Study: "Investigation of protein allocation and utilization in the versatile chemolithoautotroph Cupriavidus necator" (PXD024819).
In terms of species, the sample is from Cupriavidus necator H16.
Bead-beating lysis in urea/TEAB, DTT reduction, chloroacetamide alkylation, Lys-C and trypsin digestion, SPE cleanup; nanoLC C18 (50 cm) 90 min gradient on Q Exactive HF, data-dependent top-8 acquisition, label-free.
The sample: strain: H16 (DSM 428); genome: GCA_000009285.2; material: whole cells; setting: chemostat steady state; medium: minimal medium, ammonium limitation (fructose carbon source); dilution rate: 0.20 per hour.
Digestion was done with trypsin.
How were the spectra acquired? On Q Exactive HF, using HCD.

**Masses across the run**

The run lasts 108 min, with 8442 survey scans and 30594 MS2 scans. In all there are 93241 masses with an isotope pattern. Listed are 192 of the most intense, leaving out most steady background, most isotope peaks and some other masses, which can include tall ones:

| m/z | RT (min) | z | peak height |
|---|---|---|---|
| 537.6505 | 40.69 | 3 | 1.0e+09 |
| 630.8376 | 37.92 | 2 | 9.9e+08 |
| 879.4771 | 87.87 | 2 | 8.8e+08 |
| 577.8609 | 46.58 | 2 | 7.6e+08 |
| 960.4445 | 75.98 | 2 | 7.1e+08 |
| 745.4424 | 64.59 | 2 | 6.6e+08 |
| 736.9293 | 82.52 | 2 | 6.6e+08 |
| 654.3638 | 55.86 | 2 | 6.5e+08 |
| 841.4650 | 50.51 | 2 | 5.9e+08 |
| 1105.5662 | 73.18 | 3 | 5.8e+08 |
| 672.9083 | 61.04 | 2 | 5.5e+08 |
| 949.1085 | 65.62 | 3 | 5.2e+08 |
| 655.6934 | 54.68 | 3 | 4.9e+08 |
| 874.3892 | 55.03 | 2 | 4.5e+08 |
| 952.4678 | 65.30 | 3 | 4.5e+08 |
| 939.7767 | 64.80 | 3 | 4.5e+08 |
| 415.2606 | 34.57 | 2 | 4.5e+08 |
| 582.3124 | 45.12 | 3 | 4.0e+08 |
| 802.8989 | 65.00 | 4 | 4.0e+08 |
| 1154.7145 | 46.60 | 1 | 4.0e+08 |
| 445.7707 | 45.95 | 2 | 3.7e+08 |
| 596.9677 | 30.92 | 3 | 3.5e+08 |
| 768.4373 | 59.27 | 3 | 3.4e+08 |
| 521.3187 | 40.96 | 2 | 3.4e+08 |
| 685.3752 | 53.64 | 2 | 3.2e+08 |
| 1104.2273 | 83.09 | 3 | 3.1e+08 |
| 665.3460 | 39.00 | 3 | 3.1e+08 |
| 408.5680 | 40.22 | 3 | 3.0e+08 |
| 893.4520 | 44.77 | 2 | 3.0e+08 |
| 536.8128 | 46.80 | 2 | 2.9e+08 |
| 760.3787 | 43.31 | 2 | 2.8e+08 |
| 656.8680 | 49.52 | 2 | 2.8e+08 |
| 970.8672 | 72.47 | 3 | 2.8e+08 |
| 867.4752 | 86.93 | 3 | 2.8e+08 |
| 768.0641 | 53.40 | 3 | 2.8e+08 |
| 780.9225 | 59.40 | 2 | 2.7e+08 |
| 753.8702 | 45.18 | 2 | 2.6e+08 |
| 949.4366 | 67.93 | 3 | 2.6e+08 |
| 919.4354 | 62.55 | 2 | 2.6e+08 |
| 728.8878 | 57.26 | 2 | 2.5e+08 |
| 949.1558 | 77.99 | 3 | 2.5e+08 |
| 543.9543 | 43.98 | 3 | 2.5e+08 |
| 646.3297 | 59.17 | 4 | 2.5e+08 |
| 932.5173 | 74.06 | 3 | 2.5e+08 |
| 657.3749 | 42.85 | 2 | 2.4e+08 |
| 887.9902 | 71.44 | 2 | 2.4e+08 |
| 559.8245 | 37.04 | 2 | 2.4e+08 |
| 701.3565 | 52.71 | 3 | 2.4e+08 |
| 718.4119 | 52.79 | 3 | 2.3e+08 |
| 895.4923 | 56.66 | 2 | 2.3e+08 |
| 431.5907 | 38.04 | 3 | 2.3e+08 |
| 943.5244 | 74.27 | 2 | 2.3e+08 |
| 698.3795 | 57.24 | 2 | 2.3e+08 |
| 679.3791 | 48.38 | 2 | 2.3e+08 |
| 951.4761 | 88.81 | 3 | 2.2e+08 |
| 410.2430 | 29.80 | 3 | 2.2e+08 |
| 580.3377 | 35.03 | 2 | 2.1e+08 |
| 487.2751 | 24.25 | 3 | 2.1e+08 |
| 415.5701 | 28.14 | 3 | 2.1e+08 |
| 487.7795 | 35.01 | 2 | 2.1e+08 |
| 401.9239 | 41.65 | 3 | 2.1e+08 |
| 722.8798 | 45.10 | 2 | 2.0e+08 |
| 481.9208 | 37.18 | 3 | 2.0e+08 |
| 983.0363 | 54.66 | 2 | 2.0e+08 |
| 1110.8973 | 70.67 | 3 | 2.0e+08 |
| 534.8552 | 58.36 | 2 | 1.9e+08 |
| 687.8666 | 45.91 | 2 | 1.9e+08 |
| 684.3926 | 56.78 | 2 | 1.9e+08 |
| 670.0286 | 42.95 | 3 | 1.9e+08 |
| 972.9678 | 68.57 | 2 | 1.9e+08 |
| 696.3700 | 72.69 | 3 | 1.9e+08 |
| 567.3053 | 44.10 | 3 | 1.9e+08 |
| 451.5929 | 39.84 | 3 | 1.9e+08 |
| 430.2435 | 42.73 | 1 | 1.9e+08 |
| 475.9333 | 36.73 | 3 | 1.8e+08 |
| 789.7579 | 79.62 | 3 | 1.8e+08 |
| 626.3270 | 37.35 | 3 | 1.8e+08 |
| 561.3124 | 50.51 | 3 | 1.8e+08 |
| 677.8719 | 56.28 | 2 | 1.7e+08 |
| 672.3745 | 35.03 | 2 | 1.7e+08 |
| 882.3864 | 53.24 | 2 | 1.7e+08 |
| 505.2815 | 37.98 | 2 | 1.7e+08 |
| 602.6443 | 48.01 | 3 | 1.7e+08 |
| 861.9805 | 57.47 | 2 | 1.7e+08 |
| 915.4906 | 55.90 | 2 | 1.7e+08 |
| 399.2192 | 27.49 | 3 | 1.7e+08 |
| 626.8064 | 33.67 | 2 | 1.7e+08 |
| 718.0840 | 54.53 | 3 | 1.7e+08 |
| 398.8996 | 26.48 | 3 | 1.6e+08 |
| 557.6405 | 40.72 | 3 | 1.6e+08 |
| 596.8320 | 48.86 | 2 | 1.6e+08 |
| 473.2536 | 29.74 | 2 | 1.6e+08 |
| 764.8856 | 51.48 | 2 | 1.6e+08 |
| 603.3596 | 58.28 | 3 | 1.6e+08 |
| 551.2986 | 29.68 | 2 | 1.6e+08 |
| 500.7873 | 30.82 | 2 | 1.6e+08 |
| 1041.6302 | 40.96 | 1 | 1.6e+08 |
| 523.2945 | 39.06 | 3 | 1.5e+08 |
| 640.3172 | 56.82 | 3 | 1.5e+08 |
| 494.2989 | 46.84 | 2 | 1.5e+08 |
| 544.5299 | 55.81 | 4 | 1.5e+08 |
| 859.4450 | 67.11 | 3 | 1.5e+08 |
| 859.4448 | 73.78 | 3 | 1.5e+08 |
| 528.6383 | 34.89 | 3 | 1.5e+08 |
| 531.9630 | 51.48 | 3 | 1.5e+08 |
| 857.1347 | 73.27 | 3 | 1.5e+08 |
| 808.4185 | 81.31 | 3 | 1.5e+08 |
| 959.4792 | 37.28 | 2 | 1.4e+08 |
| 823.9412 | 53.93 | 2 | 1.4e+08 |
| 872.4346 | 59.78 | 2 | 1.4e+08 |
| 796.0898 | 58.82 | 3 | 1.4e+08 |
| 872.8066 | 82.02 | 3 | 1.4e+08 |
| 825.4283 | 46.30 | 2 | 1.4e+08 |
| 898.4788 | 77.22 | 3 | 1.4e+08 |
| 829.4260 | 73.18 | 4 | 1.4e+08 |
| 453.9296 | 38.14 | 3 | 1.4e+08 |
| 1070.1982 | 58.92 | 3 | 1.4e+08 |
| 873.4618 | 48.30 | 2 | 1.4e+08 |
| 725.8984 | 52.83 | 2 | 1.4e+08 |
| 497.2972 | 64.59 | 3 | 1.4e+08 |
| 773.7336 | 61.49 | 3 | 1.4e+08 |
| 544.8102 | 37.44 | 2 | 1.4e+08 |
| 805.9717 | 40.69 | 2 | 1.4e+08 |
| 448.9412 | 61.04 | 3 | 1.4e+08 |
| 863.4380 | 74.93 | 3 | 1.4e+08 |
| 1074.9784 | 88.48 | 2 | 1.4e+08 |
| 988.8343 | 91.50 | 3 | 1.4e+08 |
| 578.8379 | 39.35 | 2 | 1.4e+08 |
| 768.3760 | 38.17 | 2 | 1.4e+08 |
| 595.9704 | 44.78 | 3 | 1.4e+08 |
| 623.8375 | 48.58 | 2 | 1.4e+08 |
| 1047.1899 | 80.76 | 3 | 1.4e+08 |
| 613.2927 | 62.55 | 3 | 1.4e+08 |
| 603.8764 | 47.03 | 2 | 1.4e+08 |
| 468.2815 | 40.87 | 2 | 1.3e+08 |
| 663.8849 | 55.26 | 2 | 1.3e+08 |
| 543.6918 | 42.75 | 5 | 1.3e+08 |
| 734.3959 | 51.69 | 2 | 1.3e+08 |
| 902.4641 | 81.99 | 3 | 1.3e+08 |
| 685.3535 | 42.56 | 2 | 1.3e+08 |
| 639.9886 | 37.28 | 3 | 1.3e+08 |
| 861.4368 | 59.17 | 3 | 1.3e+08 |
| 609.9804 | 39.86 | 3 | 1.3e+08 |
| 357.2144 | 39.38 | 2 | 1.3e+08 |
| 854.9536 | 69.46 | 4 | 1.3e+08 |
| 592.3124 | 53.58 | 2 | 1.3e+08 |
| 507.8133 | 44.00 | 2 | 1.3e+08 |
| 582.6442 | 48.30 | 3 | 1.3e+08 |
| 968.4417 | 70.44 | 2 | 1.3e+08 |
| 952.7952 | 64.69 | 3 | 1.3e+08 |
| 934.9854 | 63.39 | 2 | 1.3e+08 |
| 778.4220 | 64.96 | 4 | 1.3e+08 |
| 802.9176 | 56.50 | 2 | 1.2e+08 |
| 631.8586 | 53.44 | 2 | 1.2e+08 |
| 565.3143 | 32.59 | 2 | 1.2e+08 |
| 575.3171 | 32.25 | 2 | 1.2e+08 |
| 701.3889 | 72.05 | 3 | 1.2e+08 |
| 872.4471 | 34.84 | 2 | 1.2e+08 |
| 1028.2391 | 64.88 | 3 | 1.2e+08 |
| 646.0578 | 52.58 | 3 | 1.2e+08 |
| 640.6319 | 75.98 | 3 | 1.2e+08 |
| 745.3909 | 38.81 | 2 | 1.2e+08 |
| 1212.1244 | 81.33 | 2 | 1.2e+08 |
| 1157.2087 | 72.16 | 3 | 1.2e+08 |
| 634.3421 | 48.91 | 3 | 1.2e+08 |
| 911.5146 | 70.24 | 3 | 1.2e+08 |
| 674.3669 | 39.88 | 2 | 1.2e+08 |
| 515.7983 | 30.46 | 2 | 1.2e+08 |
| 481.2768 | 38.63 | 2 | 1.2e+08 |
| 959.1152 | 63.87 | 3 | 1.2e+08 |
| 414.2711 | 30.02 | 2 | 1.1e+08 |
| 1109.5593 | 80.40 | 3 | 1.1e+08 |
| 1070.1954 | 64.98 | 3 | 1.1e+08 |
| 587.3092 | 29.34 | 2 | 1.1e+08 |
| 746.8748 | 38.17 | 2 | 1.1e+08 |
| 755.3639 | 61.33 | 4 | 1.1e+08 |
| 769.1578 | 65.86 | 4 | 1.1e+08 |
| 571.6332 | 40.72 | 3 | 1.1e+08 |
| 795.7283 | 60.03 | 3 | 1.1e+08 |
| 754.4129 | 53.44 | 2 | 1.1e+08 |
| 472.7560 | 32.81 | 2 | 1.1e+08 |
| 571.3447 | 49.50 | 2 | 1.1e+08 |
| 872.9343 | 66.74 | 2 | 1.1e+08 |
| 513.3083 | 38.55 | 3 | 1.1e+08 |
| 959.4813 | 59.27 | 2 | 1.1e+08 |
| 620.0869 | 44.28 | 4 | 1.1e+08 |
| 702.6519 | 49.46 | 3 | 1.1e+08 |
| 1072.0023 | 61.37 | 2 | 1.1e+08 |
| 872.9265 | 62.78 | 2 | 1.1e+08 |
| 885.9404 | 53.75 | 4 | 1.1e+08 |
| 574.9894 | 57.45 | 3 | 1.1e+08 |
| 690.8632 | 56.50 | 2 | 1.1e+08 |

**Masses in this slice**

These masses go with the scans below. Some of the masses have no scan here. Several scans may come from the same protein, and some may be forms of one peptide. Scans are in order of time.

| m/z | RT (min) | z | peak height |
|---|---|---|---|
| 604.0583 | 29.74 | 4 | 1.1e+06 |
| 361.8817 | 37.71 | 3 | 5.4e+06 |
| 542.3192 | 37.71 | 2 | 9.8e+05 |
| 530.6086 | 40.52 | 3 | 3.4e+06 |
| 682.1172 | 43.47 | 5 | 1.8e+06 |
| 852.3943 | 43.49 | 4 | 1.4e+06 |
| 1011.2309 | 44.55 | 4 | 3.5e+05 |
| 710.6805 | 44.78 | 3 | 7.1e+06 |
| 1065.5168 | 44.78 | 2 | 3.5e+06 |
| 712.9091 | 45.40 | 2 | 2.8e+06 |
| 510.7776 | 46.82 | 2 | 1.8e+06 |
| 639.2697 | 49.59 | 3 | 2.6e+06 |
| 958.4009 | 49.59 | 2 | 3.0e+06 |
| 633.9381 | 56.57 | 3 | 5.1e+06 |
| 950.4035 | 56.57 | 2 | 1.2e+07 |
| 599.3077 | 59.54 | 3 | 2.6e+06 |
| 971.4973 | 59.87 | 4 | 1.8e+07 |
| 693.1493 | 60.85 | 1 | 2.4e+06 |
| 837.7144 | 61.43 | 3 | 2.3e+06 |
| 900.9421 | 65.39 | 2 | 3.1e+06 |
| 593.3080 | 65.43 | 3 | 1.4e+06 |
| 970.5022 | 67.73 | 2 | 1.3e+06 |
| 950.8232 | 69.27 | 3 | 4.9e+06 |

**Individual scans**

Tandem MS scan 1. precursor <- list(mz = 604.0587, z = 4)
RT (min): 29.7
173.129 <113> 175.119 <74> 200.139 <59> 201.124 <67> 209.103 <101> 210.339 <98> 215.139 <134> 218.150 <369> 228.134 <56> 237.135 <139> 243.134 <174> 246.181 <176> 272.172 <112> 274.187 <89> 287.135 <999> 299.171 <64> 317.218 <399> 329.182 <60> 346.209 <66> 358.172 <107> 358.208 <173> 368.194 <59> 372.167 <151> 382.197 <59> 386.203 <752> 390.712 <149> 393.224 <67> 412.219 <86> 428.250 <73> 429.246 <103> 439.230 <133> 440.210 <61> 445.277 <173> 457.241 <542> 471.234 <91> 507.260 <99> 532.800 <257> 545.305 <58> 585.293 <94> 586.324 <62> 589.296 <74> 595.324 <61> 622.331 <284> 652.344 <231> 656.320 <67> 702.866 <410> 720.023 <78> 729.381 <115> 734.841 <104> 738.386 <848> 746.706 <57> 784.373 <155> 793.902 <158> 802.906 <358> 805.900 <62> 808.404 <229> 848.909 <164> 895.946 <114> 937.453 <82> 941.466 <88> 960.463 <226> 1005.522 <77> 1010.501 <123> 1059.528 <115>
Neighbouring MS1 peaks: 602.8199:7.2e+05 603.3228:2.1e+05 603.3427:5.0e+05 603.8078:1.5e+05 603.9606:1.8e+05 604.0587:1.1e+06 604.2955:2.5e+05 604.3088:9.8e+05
Labelled peaks:
| m/z | ion |
|---|---|
| 246.18 | y2 |
| 507.26 | y4 |
| 595.32 | y10^2 |
| 652.34 | y11^2 |
| 702.87 | y12^2 |
| 738.39 | y13^2 |
| 802.91 | y14^2 |
| 895.95 | y15^2 |
| 1010.50 | y17^2 |
| 393.22 | b4 |
| 622.33 | b6 |
| 808.40 | b7 |
| 937.45 | b8 |
| 589.30 | y5-NH3 |
| 729.38 | y13-H2O^2 |
| 793.90 | y14-H2O^2 |
| 287.14 | int ATN |
| 471.23 | int QRGE |
Assignment: GVVHTQWEATNQRGELVC(+57.02)TVK selected as M+1
Assignment confidence: good, 90%
Lower-ranked matches: none in contention
Source protein: Acyl dehydratase (H16_A1069, Q0KCR1)

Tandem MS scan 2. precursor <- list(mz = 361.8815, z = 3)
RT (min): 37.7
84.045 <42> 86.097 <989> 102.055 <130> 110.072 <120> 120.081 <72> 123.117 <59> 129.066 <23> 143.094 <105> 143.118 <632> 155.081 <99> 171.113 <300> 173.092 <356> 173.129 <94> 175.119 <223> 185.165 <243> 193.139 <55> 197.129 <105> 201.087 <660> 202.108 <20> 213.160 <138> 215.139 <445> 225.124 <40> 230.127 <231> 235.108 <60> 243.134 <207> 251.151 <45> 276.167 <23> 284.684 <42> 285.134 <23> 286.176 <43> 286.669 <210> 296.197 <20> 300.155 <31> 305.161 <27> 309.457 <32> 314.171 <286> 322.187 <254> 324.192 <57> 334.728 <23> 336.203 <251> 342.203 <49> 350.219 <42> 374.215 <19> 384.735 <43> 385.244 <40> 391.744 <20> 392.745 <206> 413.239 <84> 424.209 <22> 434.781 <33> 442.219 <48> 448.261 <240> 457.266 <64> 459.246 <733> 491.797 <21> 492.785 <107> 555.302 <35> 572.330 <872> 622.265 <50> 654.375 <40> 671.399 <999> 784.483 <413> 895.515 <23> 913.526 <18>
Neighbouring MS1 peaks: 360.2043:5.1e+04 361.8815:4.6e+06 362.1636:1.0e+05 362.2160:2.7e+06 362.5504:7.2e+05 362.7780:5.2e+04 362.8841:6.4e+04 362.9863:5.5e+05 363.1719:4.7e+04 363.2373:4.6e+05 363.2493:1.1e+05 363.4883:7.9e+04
Labelled peaks:
| m/z | ion |
|---|---|
| 175.12 | y1 |
| 322.19 | y2 |
| 459.25 | y3 |
| 230.13 | y3^2 |
| 572.33 | y4 |
| 286.67 | y4^2 |
| 671.40 | y5 |
| 336.20 | y5^2 |
| 784.48 | y6 |
| 392.75 | y6^2 |
| 913.53 | y7 |
| 457.27 | y7^2 |
| 492.79 | y8^2 |
| 171.11 | b2 |
| 300.16 | b3 |
| 413.24 | b4 |
| 305.16 | y2-NH3 |
| 442.22 | y3-NH3 |
| 555.30 | y4-NH3 |
| 654.38 | y5-NH3 |
| 895.52 | y7-H2O |
| 448.26 | y7-H2O^2 |
| 143.12 | a2 |
| 385.24 | a4 |
| 173.09 | int AE-CO |
| 185.17 | int IV-CO |
| 201.09 | int AE |
| 213.16 | int IV |
| 215.14 | int EI-CO |
| 225.12 | int EI-H2O |
| 243.13 | int EI |
| 251.15 | int IH |
| 285.13 | int HF |
| 314.17 | int AEI |
| 324.19 | int EIV-H2O |
| 342.20 | int EIV |
| 350.22 | int VIH |
| 84.05 | E-H2O immonium |
| 86.10 | L/I immonium |
| 102.06 | E immonium |
| 110.07 | H immonium |
| 120.08 | F immonium |
Assignment: VAEIVIHFR
Assignment confidence: firm, 99%
Lower-ranked matches: none in contention
Source protein: Glucose-6-phosphate 1-dehydrogenase (zwf3, Q0JY26)

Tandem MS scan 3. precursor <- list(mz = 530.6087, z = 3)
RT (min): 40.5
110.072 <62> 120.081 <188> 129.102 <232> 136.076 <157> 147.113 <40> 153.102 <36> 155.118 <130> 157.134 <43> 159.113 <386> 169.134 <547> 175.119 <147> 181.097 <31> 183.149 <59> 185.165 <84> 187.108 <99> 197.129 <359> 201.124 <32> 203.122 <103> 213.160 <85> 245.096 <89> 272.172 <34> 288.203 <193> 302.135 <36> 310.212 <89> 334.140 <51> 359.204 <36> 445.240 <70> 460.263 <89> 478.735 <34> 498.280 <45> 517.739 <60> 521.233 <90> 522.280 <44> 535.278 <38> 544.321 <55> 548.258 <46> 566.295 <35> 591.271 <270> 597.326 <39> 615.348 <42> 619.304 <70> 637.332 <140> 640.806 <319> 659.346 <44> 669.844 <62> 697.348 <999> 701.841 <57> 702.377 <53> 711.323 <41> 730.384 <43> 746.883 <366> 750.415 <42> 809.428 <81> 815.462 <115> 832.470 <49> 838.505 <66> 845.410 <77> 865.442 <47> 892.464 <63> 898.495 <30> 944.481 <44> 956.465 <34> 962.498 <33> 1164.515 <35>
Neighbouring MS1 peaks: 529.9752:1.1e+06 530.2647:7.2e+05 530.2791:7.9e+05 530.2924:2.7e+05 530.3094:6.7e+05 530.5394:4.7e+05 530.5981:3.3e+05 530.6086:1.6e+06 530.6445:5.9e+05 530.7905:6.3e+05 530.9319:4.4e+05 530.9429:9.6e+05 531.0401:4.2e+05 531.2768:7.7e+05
Labelled peaks:
| m/z | ion |
|---|---|
| 175.12 | y1 |
| 460.26 | y3 |
| 517.74 | y8^2 |
| 591.27 | y9^2 |
| 640.81 | y10^2 |
| 697.35 | y11^2 |
| 746.88 | y12^2 |
| 197.13 | b2 |
| 310.21 | b3 |
| 1164.52 | y9-NH3 |
| 169.13 | a2 |
| 185.17 | int VL-CO |
| 213.16 | int VL |
| 120.08 | F immonium |
Assignment: PVLVFC(+57.02)AVEDRER
Assignment confidence: firm, 99%
Lower-ranked matches: none in contention
Source protein: Riboflavin biosynthesis protein RibD (ribD, Q0K7U6)

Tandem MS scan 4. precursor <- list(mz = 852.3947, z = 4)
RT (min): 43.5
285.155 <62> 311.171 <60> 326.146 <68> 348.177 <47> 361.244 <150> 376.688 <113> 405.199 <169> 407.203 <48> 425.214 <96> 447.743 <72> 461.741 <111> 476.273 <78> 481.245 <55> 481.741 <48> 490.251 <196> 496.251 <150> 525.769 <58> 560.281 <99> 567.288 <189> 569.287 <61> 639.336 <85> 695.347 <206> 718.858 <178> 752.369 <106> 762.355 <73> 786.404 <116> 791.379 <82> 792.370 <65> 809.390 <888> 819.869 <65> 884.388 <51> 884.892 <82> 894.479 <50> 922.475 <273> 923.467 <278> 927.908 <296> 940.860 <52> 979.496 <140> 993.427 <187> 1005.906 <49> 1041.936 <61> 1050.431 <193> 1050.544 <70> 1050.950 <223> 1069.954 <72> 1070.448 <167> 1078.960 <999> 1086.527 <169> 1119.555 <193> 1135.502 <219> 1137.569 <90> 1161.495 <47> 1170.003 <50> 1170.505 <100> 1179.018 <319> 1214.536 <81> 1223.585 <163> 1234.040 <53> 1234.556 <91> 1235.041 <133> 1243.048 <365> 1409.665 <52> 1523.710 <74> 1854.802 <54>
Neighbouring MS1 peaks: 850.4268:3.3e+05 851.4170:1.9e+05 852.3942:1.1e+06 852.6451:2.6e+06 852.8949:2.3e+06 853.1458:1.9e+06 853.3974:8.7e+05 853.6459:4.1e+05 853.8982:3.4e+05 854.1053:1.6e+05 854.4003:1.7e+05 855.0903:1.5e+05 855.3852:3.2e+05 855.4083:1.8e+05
Labelled peaks:
| m/z | ion |
|---|---|
| 361.24 | y3 |
| 476.27 | y4 |
| 639.34 | y5 |
| 786.40 | y6 |
| 923.47 | y7 |
| 1086.53 | y8 |
| 1223.59 | y9 |
| 1409.67 | y10 |
| 1523.71 | y11 |
| 762.36 | y11^2 |
| 819.87 | y12^2 |
| 884.39 | y13^2 |
| 1854.80 | y14 |
| 927.91 | y14^2 |
| 993.43 | y15^2 |
| 1078.96 | y17^2 |
| 1135.50 | y18^2 |
| 1179.02 | y19^2 |
| 1214.54 | y20^2 |
| 1243.05 | y21^2 |
| 326.15 | b3 |
| 425.21 | b4 |
| 496.25 | b5 |
| 567.29 | b6 |
| 695.35 | b7 |
| 348.18 | b7^2 |
| 752.37 | b8 |
| 376.69 | b8^2 |
| 809.39 | b9 |
| 405.20 | b9^2 |
| 922.48 | b10 |
| 461.74 | b10^2 |
| 979.50 | b11 |
| 490.25 | b11^2 |
| 525.77 | b12^2 |
| 1137.57 | b13 |
| 569.29 | b13^2 |
| 1041.94 | y16-NH3^2 |
| 1069.95 | y17-H2O^2 |
| 1070.45 | y17-NH3^2 |
| 1170.00 | y19-H2O^2 |
| 1170.51 | y19-NH3^2 |
| 407.20 | b4-H2O |
| 791.38 | b9-H2O |
| 792.37 | b9-NH3 |
| 481.25 | b11-H2O^2 |
| 481.74 | b11-NH3^2 |
| 1119.56 | b13-H2O |
| 560.28 | b13-H2O^2 |
| 1234.04 | b24-NH3^2 |
| 894.48 | a10 |
| 285.16 | int LGN |
| 884.89 | y13^2 M+1 |
Assignment: SHTVAAQGGIGASLGNMSEDNWHYHFYDTIK
Assignment confidence: firm, 99%
Lower-ranked matches: none in contention
Source protein: Succinate dehydrogenase flavoprotein subunit (sdhA, Q0K8F9)

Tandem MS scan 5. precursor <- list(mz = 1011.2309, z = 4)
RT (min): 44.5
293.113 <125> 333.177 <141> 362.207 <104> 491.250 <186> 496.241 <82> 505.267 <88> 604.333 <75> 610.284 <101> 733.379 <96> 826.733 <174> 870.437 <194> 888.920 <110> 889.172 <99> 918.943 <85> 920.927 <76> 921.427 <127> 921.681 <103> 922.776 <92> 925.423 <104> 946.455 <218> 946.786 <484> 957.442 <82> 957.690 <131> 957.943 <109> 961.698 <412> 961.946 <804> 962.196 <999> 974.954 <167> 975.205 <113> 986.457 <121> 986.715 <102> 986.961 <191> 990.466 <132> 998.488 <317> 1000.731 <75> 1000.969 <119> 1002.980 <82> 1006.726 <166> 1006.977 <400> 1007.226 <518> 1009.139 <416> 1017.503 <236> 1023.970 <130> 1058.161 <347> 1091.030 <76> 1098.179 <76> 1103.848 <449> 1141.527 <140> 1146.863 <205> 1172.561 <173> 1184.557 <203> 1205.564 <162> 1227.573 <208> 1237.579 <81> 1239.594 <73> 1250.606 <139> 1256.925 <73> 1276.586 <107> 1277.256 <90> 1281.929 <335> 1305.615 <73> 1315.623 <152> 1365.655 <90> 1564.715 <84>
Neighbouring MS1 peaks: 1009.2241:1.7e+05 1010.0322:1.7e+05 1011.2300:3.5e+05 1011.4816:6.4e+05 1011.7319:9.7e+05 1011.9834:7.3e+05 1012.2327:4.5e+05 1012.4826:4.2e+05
Labelled peaks:
| m/z | ion |
|---|---|
| 333.18 | y3 |
| 496.24 | y4 |
| 610.28 | y5 |
| 998.49 | y18^2 |
| 1239.59 | y22^2 |
| 826.73 | y22^3 |
| 946.46 | y25^3 |
| 1009.14 | y27^3 |
| 1058.16 | y28^3 |
| 1103.85 | y29^3 |
| 1146.86 | y30^3 |
| 1184.56 | y31^3 |
| 1227.57 | y32^3 |
| 920.93 | y32^4 |
| 1281.93 | y33^3 |
| 961.70 | y33^4 |
| 986.46 | y34^4 |
| 362.21 | b3 |
| 491.25 | b4 |
| 604.33 | b5 |
| 733.38 | b6 |
| 870.44 | b7 |
| 1017.50 | b8 |
| 1205.56 | b10 |
| 1564.72 | b13 |
| 1023.97 | b17^2 |
| 957.94 | b16-NH3^2 |
| 1006.73 | p-H2O^4 |
| 1006.98 | p-NH3^4 |
| 293.11 | int YE |
| 505.27 | int VYEL |
| 946.79 | y25^3 M+1 |
| 961.95 | y33^4 M+1 |
| 962.20 | y33^4 M+2 |
| 986.72 | y34^4 M+1 |
| 986.96 | y34^4 M+2 |
| 1007.23 | p-NH3^4 M+1 |
Assignment: VVYELEHFGMPFDRNPDGTIYQRPFGGHTANYGEK
Assignment confidence: good, 90%
Lower-ranked matches: none in contention
Source protein: Succinate dehydrogenase flavoprotein subunit (sdhA, Q0K8F9)

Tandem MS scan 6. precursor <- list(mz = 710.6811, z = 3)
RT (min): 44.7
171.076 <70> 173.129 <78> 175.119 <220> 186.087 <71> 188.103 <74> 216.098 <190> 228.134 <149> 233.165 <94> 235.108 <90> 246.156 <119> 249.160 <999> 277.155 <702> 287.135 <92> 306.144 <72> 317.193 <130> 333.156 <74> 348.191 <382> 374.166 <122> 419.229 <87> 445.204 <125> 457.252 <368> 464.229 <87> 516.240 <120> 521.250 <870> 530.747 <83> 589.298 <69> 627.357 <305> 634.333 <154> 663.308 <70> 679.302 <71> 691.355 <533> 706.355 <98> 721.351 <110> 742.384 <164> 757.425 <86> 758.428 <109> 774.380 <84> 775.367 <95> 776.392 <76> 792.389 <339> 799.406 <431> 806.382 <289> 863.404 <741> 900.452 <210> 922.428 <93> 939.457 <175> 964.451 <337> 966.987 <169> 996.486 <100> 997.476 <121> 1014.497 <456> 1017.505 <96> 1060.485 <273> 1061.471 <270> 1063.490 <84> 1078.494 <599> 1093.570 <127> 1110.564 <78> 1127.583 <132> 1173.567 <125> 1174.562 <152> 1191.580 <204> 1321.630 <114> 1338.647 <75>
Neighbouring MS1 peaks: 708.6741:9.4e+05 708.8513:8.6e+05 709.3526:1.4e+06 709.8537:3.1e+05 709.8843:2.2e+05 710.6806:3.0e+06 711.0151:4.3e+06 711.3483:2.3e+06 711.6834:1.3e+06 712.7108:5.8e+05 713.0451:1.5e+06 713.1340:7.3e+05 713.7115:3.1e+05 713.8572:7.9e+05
Labelled peaks:
| m/z | ion |
|---|---|
| 175.12 | y1 |
| 246.16 | y2 |
| 317.19 | y3 |
| 464.23 | y4 |
| 521.25 | y5 |
| 634.33 | y6 |
| 691.36 | y7 |
| 806.38 | y8 |
| 863.40 | y9 |
| 964.45 | y10 |
| 1078.49 | y11 |
| 1191.58 | y12 |
| 1338.65 | y13 |
| 277.16 | b2 |
| 348.19 | b3 |
| 419.23 | b4 |
| 721.35 | b7 |
| 792.39 | b8 |
| 939.46 | b9 |
| 457.25 | y5-CH4SO |
| 627.36 | y7-CH4SO |
| 742.38 | y8-CH4SO |
| 799.41 | y9-CH4SO |
| 900.45 | y10-CH4SO |
| 1014.50 | y11-CH4SO |
| 1060.49 | y11-H2O |
| 1061.47 | y11-NH3 |
| 530.75 | y11-H2O^2 |
| 1127.58 | y12-CH4SO |
| 1173.57 | y12-H2O |
| 1174.56 | y12-NH3 |
| 1321.63 | y13-NH3 |
| 589.30 | b6-H2O |
| 774.38 | b8-H2O |
| 775.37 | b8-NH3 |
| 922.43 | b9-NH3 |
| 249.16 | a2 |
| 186.09 | int NA |
| 188.10 | int TN-CO |
| 216.10 | int TN |
| 228.13 | int IN |
| 235.11 | int YA |
| 287.14 | int TNA |
| 306.14 | int YAA |
| 333.16 | int NAF |
| 374.17 | int ASTN |
Assignment: IYAASTNAFINTGDGLGM(+15.99)AAR
Assignment confidence: firm, 99%
Lower-ranked matches: none in contention
Source protein: Succinate dehydrogenase flavoprotein subunit (sdhA, Q0K8F9)

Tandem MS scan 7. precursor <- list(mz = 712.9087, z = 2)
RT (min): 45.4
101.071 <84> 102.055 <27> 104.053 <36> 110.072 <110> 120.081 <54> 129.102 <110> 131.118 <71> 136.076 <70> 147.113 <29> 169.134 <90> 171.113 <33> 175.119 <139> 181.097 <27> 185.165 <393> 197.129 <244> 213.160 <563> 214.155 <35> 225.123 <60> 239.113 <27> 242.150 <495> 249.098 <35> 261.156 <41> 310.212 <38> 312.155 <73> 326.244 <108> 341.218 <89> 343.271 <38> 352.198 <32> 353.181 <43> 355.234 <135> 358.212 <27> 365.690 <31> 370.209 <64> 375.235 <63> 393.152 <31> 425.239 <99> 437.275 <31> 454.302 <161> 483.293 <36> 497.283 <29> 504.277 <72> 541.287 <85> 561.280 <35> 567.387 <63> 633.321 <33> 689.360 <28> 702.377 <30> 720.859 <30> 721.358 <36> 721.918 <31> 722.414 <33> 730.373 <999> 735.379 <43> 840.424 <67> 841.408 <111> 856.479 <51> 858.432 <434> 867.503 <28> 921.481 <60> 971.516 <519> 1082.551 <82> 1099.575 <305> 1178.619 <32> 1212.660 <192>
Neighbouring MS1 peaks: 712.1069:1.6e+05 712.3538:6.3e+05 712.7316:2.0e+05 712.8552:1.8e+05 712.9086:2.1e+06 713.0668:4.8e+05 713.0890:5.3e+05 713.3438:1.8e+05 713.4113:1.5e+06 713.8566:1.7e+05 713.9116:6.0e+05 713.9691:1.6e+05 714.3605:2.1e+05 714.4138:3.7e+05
Labelled peaks:
| m/z | ion |
|---|---|
| 175.12 | y1 |
| 375.24 | y3 |
| 504.28 | y4 |
| 633.32 | y5 |
| 730.37 | y6 |
| 365.69 | y6^2 |
| 858.43 | y7 |
| 971.52 | y8 |
| 1099.58 | y9 |
| 1212.66 | y10 |
| 213.16 | b2 |
| 326.24 | b3 |
| 454.30 | b4 |
| 567.39 | b5 |
| 358.21 | y3-NH3 |
| 840.42 | y7-H2O |
| 841.41 | y7-NH3 |
| 1082.55 | y9-NH3 |
| 541.29 | y9-H2O^2 |
| 437.28 | b4-NH3 |
| 185.17 | a2 |
| 214.16 | int IQ-CO |
| 242.15 | int IQ |
| 341.22 | int VIQ |
| 355.23 | int IQL |
| 370.21 | int QLQ |
| 483.29 | int IQLQ |
| 101.07 | Q immonium |
| 102.06 | E immonium |
Assignment: LVIQLQPEESIR
Assignment confidence: firm, 99%
Lower-ranked matches: none in contention
Source protein: Glucose-6-phosphate 1-dehydrogenase (zwf3, Q0JY26)

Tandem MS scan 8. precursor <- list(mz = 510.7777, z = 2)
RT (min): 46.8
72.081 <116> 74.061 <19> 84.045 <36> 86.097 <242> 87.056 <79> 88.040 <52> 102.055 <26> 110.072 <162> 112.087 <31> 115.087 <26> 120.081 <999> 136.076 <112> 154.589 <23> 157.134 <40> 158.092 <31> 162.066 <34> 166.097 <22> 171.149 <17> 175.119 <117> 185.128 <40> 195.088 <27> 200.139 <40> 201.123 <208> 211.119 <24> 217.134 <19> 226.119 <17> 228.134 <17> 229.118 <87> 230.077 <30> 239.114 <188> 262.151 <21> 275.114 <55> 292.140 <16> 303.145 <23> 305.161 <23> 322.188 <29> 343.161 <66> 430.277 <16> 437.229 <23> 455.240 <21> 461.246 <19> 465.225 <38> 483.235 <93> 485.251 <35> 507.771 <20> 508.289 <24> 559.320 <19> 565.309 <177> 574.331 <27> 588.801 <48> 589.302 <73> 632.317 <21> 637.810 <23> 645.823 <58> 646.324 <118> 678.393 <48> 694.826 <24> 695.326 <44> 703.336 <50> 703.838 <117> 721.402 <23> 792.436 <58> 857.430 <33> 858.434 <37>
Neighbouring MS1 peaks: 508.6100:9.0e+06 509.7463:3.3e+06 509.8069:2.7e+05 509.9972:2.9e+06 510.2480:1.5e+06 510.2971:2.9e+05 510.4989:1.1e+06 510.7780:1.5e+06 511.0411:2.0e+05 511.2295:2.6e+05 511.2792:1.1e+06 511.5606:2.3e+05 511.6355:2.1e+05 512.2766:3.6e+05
Labelled peaks:
| m/z | ion |
|---|---|
| 175.12 | y1 |
| 262.15 | y2 |
| 508.29 | y4 |
| 565.31 | y5 |
| 678.39 | y6 |
| 792.44 | y7 |
| 229.12 | b2 |
| 343.16 | b3 |
| 158.09 | y1-NH3 |
| 88.04 | a1 |
| 201.12 | a2 |
| 200.14 | int LN-CO |
| 228.13 | int LN |
| 72.08 | V immonium |
| 86.10 | L/I immonium |
| 87.06 | N immonium |
| 112.09 | R-NH3 immonium |
| 120.08 | F immonium |
Assignment: DLNIGFVSR
Assignment confidence: firm, 99%
Lower-ranked matches: none in contention
Source protein: Riboflavin biosynthesis protein RibD (ribD, Q0K7U6)

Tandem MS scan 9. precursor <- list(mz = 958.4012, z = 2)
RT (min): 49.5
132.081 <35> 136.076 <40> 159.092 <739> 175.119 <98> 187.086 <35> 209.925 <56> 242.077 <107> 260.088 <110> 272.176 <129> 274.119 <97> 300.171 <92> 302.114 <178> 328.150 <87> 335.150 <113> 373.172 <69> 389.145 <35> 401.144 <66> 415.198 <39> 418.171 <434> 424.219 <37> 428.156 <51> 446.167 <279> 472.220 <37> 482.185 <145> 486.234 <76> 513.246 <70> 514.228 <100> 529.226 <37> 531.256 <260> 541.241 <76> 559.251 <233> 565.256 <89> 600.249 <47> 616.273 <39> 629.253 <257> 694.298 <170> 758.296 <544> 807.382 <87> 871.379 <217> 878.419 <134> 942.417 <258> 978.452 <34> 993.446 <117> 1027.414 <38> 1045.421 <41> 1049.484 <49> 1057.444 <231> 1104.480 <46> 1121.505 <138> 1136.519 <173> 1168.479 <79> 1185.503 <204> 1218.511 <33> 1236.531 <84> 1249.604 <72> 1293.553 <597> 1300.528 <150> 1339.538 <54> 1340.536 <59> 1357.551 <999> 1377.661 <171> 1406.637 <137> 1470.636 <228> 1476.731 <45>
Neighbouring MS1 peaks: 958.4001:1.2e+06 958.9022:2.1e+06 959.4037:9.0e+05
Labelled peaks:
| m/z | ion |
|---|---|
| 175.12 | y1 |
| 335.15 | y2 |
| 482.19 | y3 |
| 629.25 | y4 |
| 758.30 | y5 |
| 871.38 | y6 |
| 942.42 | y7 |
| 1057.44 | y8 |
| 529.23 | y8^2 |
| 1185.50 | y9 |
| 1300.53 | y10 |
| 1357.55 | y11 |
| 1470.64 | y12 |
| 260.09 | b3 |
| 446.17 | b4 |
| 559.25 | b5 |
| 616.27 | b6 |
| 1045.42 | b10 |
| 565.26 | y4-CH4SO |
| 694.30 | y5-CH4SO |
| 807.38 | y6-CH4SO |
| 878.42 | y7-CH4SO |
| 993.45 | y8-CH4SO |
| 1121.51 | y9-CH4SO |
| 1168.48 | y9-NH3 |
| 1236.53 | y10-CH4SO |
| 1293.55 | y11-CH4SO |
| 1339.54 | y11-H2O |
| 1340.54 | y11-NH3 |
| 1406.64 | y12-CH4SO |
| 242.08 | b3-H2O |
| 428.16 | b4-H2O |
| 541.24 | b5-H2O |
| 1027.41 | b10-H2O |
| 418.17 | a4 |
| 531.26 | a5 |
| 272.18 | int WL-CO |
| 274.12 | int DW-CO |
| 300.17 | int WL |
| 302.11 | int DW |
| 389.15 | int SDW |
| 415.20 | int DWL |
| 472.22 | int DWLG |
| 159.09 | W immonium |
Assignment: GSDWLGDQDAIEFM(+15.99)C(+57.02)R
Assignment confidence: firm, 99%
Lower-ranked matches: none in contention
Source protein: Succinate dehydrogenase flavoprotein subunit (sdhA, Q0K8F9)

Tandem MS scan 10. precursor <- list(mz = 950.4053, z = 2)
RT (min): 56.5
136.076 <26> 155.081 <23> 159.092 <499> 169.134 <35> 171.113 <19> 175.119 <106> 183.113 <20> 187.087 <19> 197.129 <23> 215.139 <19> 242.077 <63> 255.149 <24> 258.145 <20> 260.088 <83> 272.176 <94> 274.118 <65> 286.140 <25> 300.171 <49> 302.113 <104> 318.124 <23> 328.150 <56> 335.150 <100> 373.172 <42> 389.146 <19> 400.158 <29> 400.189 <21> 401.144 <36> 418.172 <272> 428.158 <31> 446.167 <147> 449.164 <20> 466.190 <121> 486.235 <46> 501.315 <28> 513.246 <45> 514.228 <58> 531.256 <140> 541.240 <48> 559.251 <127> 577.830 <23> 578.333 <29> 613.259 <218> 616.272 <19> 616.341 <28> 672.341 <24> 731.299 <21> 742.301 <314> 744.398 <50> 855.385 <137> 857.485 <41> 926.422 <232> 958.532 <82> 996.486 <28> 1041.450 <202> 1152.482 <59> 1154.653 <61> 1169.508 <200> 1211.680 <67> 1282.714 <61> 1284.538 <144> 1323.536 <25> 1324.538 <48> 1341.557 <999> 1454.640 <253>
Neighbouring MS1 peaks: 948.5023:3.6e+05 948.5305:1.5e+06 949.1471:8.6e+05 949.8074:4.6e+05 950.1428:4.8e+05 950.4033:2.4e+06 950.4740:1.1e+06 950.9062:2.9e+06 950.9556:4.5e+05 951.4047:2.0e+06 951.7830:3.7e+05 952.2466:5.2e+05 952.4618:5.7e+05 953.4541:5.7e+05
Compared with scan 9, this peptide measures about 15.99 Da lighter. The peaks in common include scan 9's b3, b4, b5, b6, y1 and y2. Moved by the same mass: scan 9's y3 to 466.19, y4 to 613.26, y5 to 742.30, y6 to 855.39, y7 to 926.42.
Labelled peaks:
| m/z | ion |
|---|---|
| 175.12 | y1 |
| 335.15 | y2 |
| 466.19 | y3 |
| 613.26 | y4 |
| 742.30 | y5 |
| 855.39 | y6 |
| 926.42 | y7 |
| 1041.45 | y8 |
| 1169.51 | y9 |
| 1284.54 | y10 |
| 1341.56 | y11 |
| 1454.64 | y12 |
| 260.09 | b3 |
| 446.17 | b4 |
| 559.25 | b5 |
| 616.27 | b6 |
| 731.30 | b7 |
| 318.12 | y2-NH3 |
| 449.16 | y3-NH3 |
| 1152.48 | y9-NH3 |
| 1323.54 | y11-H2O |
| 1324.54 | y11-NH3 |
| 242.08 | b3-H2O |
| 428.16 | b4-H2O |
| 541.24 | b5-H2O |
| 418.17 | a4 |
| 531.26 | a5 |
| 171.11 | int LG |
| 272.18 | int WL-CO |
| 274.12 | int DW-CO |
| 286.14 | int LGD |
| 300.17 | int WL |
| 302.11 | int DW |
| 389.15 | int SDW |
| 159.09 | W immonium |
Assignment: GSDWLGDQDAIEFMC(+57.02)R
Assignment confidence: firm, 99%
Lower-ranked matches: none in contention
Source protein: Succinate dehydrogenase flavoprotein subunit (sdhA, Q0K8F9)

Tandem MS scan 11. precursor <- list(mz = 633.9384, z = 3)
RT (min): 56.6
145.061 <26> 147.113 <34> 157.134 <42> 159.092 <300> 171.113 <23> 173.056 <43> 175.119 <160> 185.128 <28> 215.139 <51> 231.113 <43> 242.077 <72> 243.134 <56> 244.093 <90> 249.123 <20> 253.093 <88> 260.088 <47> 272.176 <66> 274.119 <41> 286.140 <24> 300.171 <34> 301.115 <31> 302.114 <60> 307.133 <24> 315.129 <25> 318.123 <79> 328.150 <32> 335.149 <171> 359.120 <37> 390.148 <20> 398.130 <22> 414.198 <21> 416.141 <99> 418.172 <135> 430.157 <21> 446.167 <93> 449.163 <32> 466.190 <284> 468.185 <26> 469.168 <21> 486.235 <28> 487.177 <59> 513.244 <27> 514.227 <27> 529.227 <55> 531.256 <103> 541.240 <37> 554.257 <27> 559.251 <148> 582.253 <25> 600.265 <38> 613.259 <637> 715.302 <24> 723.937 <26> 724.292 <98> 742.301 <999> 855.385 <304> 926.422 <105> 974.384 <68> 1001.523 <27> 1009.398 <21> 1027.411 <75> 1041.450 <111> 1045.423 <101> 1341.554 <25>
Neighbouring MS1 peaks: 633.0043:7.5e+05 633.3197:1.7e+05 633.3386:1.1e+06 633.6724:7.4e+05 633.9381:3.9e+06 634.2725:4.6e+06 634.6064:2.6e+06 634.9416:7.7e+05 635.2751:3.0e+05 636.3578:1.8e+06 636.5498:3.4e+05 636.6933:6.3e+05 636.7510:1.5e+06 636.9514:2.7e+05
Same neutral mass as scan 10, in a different charge state and at about the same time. Recurring here: that scan's y2, y3, y4, y5, y6, y7, y8 and y11.
Labelled peaks:
| m/z | ion |
|---|---|
| 175.12 | y1 |
| 335.15 | y2 |
| 466.19 | y3 |
| 613.26 | y4 |
| 307.13 | y4^2 |
| 742.30 | y5 |
| 855.39 | y6 |
| 926.42 | y7 |
| 1041.45 | y8 |
| 1341.55 | y11 |
| 145.06 | b2 |
| 260.09 | b3 |
| 446.17 | b4 |
| 559.25 | b5 |
| 974.38 | b9 |
| 1045.42 | b10 |
| 318.12 | y2-NH3 |
| 449.16 | y3-NH3 |
| 724.29 | y5-H2O |
| 242.08 | b3-H2O |
| 541.24 | b5-H2O |
| 1027.41 | b10-H2O |
| 418.17 | a4 |
| 531.26 | a5 |
| 157.13 | int AI-CO |
| 171.11 | int LG |
| 173.06 | int GD |
| 185.13 | int AI |
| 215.14 | int IE-CO |
| 243.13 | int IE |
| 244.09 | int DQ |
| 272.18 | int WL-CO |
| 274.12 | int DW-CO |
| 286.14 | int LGD |
| 300.17 | int WL |
| 301.12 | int GDQ |
| 302.11 | int DW |
| 315.13 | int QDA |
| 359.12 | int DQD |
| 414.20 | int LGDQ |
| 416.14 | int GDQD |
| 430.16 | int DQDA |
| 159.09 | W immonium |
Assignment: GSDWLGDQDAIEFMC(+57.02)R
Assignment confidence: firm, 99%
Lower-ranked matches: none in contention
Source protein: Succinate dehydrogenase flavoprotein subunit (sdhA, Q0K8F9)

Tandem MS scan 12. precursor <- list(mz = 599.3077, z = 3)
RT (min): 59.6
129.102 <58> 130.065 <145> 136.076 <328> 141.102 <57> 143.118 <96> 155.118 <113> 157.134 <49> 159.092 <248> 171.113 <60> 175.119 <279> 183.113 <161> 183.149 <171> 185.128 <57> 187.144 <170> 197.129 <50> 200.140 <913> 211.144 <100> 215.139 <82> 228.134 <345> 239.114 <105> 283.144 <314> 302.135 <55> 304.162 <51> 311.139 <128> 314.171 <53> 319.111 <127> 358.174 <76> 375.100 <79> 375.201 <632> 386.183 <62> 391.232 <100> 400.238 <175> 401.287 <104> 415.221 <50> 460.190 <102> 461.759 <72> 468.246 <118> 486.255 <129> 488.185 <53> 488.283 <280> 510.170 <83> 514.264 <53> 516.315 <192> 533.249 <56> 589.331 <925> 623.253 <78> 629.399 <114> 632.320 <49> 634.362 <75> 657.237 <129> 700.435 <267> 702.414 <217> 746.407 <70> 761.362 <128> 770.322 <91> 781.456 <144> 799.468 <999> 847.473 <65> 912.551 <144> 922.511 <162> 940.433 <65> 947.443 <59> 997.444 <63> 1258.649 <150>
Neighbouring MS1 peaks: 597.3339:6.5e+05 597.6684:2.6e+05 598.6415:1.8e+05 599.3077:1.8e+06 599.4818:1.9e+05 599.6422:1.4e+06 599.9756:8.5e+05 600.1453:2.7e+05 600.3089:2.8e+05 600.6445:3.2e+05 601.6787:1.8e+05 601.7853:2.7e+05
Labelled peaks:
| m/z | ion |
|---|---|
| 175.12 | y1 |
| 401.29 | y3 |
| 516.32 | y4 |
| 629.40 | y5 |
| 700.44 | y6 |
| 847.47 | y7 |
| 239.11 | b2 |
| 386.18 | b3 |
| 533.25 | b4 |
| 632.32 | b5 |
| 761.36 | b6 |
| 947.44 | b7 |
| 159.09 | W immonium |
Assignment: THFFVEWM(+15.99)ALDLIR selected as M+2
Assignment confidence: firm, 99%
Lower-ranked matches: none in contention
Source protein: Succinate dehydrogenase flavoprotein subunit (sdhA, Q0K8F9)

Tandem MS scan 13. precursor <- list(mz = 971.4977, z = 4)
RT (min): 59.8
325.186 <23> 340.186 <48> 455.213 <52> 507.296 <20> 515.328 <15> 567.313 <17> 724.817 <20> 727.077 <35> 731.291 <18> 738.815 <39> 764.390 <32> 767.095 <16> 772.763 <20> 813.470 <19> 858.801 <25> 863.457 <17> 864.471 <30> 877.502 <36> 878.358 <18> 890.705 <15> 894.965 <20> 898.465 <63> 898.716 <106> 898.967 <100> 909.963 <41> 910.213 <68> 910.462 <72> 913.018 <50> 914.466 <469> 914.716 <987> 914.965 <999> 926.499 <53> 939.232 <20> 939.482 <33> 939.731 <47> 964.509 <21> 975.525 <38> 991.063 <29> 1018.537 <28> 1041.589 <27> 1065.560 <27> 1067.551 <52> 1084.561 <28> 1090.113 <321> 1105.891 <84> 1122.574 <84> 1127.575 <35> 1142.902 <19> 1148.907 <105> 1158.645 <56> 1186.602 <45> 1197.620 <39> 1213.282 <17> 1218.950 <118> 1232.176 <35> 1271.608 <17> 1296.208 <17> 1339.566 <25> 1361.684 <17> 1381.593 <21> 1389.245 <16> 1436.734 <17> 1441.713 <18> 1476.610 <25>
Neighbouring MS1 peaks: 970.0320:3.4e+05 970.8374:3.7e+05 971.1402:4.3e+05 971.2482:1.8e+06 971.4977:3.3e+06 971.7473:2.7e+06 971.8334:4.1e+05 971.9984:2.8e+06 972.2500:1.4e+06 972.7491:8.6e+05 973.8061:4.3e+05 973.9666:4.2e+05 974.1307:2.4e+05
Labelled peaks:
| m/z | ion |
|---|---|
| 515.33 | y5 |
| 507.30 | y10^2 |
| 813.47 | y16^2 |
| 877.50 | y18^2 |
| 913.02 | y19^2 |
| 991.06 | y21^2 |
| 1041.59 | y22^2 |
| 1090.11 | y23^2 |
| 727.08 | y23^3 |
| 1158.65 | y24^2 |
| 772.76 | y24^3 |
| 1232.18 | y25^2 |
| 1296.21 | y26^2 |
| 864.47 | y26^3 |
| 1389.25 | y27^2 |
| 926.50 | y27^3 |
| 975.53 | y28^3 |
| 1018.54 | y29^3 |
| 1067.55 | y30^3 |
| 1105.89 | y31^3 |
| 1148.91 | y32^3 |
| 1186.60 | y33^3 |
| 1218.95 | y34^3 |
| 914.47 | y34^4 |
| 939.23 | y35^4 |
| 325.19 | b4 |
| 567.31 | b6 |
| 340.19 | int PLE |
| 455.21 | int PLED |
| 731.29 | int PLEDM(+15.99)E |
| 914.72 | y34^4 M+1 |
| 914.97 | y34^4 M+2 |
| 939.48 | y35^4 M+1 |
| 939.73 | y35^4 M+2 |
Assignment: AGVPLEDM(+15.99)EFWQFHPTGVAGAGVLITEGVRGEGGILR selected as M+1
Assignment confidence: firm, 99%
Lower-ranked matches: none in contention
Source protein: Succinate dehydrogenase flavoprotein subunit (sdhA, Q0K8F9)

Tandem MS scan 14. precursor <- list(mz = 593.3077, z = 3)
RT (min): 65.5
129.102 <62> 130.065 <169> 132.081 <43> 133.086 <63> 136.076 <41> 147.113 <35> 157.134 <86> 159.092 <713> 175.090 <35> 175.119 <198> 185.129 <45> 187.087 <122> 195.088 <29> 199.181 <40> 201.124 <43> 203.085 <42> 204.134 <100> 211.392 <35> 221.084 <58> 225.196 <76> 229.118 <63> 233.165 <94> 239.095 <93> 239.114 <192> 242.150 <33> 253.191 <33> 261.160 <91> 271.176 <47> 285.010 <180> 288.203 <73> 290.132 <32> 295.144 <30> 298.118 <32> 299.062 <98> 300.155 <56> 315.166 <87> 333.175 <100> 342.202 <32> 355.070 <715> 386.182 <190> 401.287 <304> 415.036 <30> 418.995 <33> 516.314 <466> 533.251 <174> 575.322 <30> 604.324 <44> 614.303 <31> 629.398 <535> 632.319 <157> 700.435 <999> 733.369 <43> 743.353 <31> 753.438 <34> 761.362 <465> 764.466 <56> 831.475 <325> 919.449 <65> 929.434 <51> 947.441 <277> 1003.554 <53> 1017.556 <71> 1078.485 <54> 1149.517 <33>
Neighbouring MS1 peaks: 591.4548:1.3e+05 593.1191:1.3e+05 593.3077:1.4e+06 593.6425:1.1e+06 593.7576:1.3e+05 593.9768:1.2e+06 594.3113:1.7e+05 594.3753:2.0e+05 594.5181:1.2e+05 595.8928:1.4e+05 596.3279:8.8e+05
Labelled peaks:
| m/z | ion |
|---|---|
| 175.12 | y1 |
| 288.20 | y2 |
| 401.29 | y3 |
| 516.31 | y4 |
| 629.40 | y5 |
| 700.44 | y6 |
| 831.48 | y7 |
| 1017.56 | y8 |
| 239.11 | b2 |
| 386.18 | b3 |
| 533.25 | b4 |
| 632.32 | b5 |
| 761.36 | b6 |
| 947.44 | b7 |
| 1078.49 | b8 |
| 1149.52 | b9 |
| 271.18 | y2-NH3 |
| 614.30 | b5-H2O |
| 743.35 | b6-H2O |
| 929.43 | b7-H2O |
| 604.32 | a5 |
| 733.37 | a6 |
| 919.45 | a7 |
| 157.13 | int AL-CO |
| 175.09 | int MA-CO |
| 185.13 | int AL |
| 201.12 | int VE-CO |
| 203.09 | int MA |
| 229.12 | int VE |
| 295.14 | int FF |
| 300.16 | int ALD |
| 342.20 | int LDL |
| 159.09 | W immonium |
Assignment: THFFVEWMALDLIR
Assignment confidence: firm, 99%
Lower-ranked matches: none in contention
Source protein: Succinate dehydrogenase flavoprotein subunit (sdhA, Q0K8F9)

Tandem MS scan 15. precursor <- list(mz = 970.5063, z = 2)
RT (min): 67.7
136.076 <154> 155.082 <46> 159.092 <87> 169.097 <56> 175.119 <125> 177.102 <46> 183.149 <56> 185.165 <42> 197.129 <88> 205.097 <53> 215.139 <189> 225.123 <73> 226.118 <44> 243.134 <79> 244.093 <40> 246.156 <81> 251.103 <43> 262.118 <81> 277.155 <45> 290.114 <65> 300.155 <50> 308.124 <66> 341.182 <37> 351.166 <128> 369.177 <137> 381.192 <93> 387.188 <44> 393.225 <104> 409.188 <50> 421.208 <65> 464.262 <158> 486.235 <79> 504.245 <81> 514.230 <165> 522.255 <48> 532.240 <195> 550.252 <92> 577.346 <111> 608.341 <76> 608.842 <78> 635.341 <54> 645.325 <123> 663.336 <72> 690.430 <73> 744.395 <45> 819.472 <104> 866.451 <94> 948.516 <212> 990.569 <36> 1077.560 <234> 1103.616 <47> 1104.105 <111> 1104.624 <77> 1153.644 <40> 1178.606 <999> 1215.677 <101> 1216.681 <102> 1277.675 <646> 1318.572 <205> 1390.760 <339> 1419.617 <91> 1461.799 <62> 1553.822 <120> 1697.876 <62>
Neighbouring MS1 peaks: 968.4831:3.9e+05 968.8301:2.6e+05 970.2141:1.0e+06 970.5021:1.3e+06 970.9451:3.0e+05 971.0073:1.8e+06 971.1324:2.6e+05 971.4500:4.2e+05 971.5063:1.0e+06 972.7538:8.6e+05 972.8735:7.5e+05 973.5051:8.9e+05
Labelled peaks:
| m/z | ion |
|---|---|
| 175.12 | y1 |
| 246.16 | y2 |
| 393.23 | y3 |
| 464.26 | y4 |
| 577.35 | y5 |
| 690.43 | y6 |
| 819.47 | y7 |
| 948.52 | y8 |
| 1077.56 | y9 |
| 1178.61 | y10 |
| 1277.68 | y11 |
| 1390.76 | y12 |
| 1553.82 | y13 |
| 1697.88 | y15 |
| 243.13 | b2 |
| 300.16 | b3 |
| 387.19 | b4 |
| 550.25 | b5 |
| 663.34 | b6 |
| 225.12 | b2-H2O |
| 369.18 | b4-H2O |
| 532.24 | b5-H2O |
| 645.33 | b6-H2O |
| 744.40 | b7-H2O |
| 215.14 | a2 |
| 522.26 | a5 |
| 635.34 | a6 |
| 251.10 | int SY |
| 277.16 | int YL |
| 290.11 | int GSY-H2O |
| 308.12 | int GSY |
| 421.21 | int LGSY |
| 136.08 | Y immonium |
Assignment: ELGSYLVTEEEILAFAR
Assignment confidence: firm, 99%
Lower-ranked matches: none in contention
Source protein: Acyl dehydratase (H16_A1069, Q0KCR1)

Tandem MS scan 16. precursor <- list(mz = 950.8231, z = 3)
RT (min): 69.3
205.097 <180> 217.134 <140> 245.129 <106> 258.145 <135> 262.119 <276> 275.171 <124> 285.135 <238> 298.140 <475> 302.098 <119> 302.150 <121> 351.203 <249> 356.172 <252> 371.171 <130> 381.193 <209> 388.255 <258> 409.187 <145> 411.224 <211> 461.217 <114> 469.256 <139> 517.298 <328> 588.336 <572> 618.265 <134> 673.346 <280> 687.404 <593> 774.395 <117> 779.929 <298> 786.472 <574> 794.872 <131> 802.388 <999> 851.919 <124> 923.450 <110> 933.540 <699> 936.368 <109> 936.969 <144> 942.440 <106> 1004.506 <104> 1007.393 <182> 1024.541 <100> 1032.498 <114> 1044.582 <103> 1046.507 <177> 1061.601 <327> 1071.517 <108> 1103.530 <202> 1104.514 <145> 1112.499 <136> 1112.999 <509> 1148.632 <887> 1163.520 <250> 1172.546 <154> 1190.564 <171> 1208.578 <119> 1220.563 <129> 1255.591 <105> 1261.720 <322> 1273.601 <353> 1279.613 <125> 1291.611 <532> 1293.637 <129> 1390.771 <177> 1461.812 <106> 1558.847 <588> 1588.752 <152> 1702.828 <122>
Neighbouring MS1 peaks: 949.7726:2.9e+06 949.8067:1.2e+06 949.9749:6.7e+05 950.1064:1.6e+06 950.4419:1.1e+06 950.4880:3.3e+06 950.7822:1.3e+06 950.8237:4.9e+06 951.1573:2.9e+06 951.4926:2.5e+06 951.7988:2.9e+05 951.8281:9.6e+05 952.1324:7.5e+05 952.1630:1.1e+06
Labelled peaks:
| m/z | ion |
|---|---|
| 275.17 | y2 |
| 388.26 | y3 |
| 517.30 | y4 |
| 588.34 | y5 |
| 687.40 | y6 |
| 786.47 | y7 |
| 933.54 | y8 |
| 1061.60 | y9 |
| 1148.63 | y10 |
| 1261.72 | y11 |
| 1390.77 | y12 |
| 1558.85 | y14 |
| 779.93 | y14^2 |
| 1024.54 | y19^2 |
| 285.14 | b2 |
| 356.17 | b3 |
| 469.26 | b4 |
| 673.35 | b6 |
| 802.39 | b7 |
| 1046.51 | b9 |
| 1103.53 | b10 |
| 1190.56 | b11 |
| 1291.61 | b12 |
| 1588.75 | b15 |
| 794.87 | b15^2 |
| 1032.50 | b19^2 |
| 258.15 | y2-NH3 |
| 1044.58 | y9-NH3 |
| 1172.55 | b11-H2O |
| 1273.60 | b12-H2O |
| 774.40 | a7 |
| 205.10 | int GF |
| 217.13 | int PF-CO |
| 245.13 | int PF |
| 298.14 | int PAE |
| 302.15 | int PFG |
| 411.22 | int PAEL |
Assignment: FHALGFEPFGSTPAELSQFVVAELQK selected as M+1
Assignment confidence: firm, 99%
Lower-ranked matches: none in contention
Source protein: Probable extra-cytoplasmic solute receptor (H16_A2597, Q0K8J2)

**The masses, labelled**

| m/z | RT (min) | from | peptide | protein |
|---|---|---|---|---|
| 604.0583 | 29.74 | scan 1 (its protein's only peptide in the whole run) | GVVHTQWEATNQRGELVC(+57.02)TVK selected as M+1 | Acyl dehydratase (Q0KCR1) (rests on one peptide) |
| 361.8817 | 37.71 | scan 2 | VAEIVIHFR | zwf3 |
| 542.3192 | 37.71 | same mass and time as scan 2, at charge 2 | VAEIVIHFR | zwf3 |
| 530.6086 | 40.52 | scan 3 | PVLVFC(+57.02)AVEDRER | ribD |
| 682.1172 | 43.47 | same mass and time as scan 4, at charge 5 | SHTVAAQGGIGASLGNMSEDNWHYHFYDTIK | sdhA |
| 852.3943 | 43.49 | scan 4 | SHTVAAQGGIGASLGNMSEDNWHYHFYDTIK | sdhA |
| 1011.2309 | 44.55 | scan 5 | VVYELEHFGMPFDRNPDGTIYQRPFGGHTANYGEK | sdhA |
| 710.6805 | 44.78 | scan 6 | IYAASTNAFINTGDGLGM(+15.99)AAR | sdhA |
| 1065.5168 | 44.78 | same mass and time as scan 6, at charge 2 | IYAASTNAFINTGDGLGM(+15.99)AAR | sdhA |
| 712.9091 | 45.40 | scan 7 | LVIQLQPEESIR | zwf3 |
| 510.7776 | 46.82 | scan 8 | DLNIGFVSR | ribD |
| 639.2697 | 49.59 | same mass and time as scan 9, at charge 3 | GSDWLGDQDAIEFM(+15.99)C(+57.02)R | sdhA |
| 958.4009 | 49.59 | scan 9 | GSDWLGDQDAIEFM(+15.99)C(+57.02)R | sdhA |
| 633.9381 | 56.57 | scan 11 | GSDWLGDQDAIEFMC(+57.02)R | sdhA |
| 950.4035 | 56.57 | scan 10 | GSDWLGDQDAIEFMC(+57.02)R | sdhA |
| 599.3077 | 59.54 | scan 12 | THFFVEWM(+15.99)ALDLIR selected as M+2 | sdhA |
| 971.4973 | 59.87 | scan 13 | AGVPLEDM(+15.99)EFWQFHPTGVAGAGVLITEGVRGEGGILR selected as M+1 | sdhA |
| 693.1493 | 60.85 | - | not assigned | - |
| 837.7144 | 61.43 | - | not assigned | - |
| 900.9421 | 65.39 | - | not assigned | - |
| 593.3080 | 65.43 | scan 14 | THFFVEWMALDLIR | sdhA |
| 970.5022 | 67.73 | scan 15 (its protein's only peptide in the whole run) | ELGSYLVTEEEILAFAR | Acyl dehydratase (Q0KCR1) (rests on one peptide) |
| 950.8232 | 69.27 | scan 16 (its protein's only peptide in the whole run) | FHALGFEPFGSTPAELSQFVVAELQK selected as M+1 | Probable extra-cytoplasmic solute receptor (Q0K8J2) (rests on one peptide) |

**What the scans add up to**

- Scans 1 and 15: 2 peptides of Acyl dehydratase (H16_A1069, Q0KCR1). These scans cover residues 14-30 and 117-137 of its 147 residues.
- Scans 2 and 7: 2 peptides of Glucose-6-phosphate 1-dehydrogenase (zwf3, Q0JY26). These scans cover residues 342-350 and 369-380 of its 485 residues.
- Scans 3 and 8: 2 peptides of Riboflavin biosynthesis protein RibD (ribD, Q0K7U6). These scans cover residues 139-147 and 249-261 of its 371 residues.
- Scans 4, 5, 6, 9, 10, 11, 12, 13 and 14: 6 peptides of Succinate dehydrogenase flavoprotein subunit (sdhA, Q0K8F9). These scans cover residues 49-95, 100-134, 163-176 and 213-270 of its 592 residues.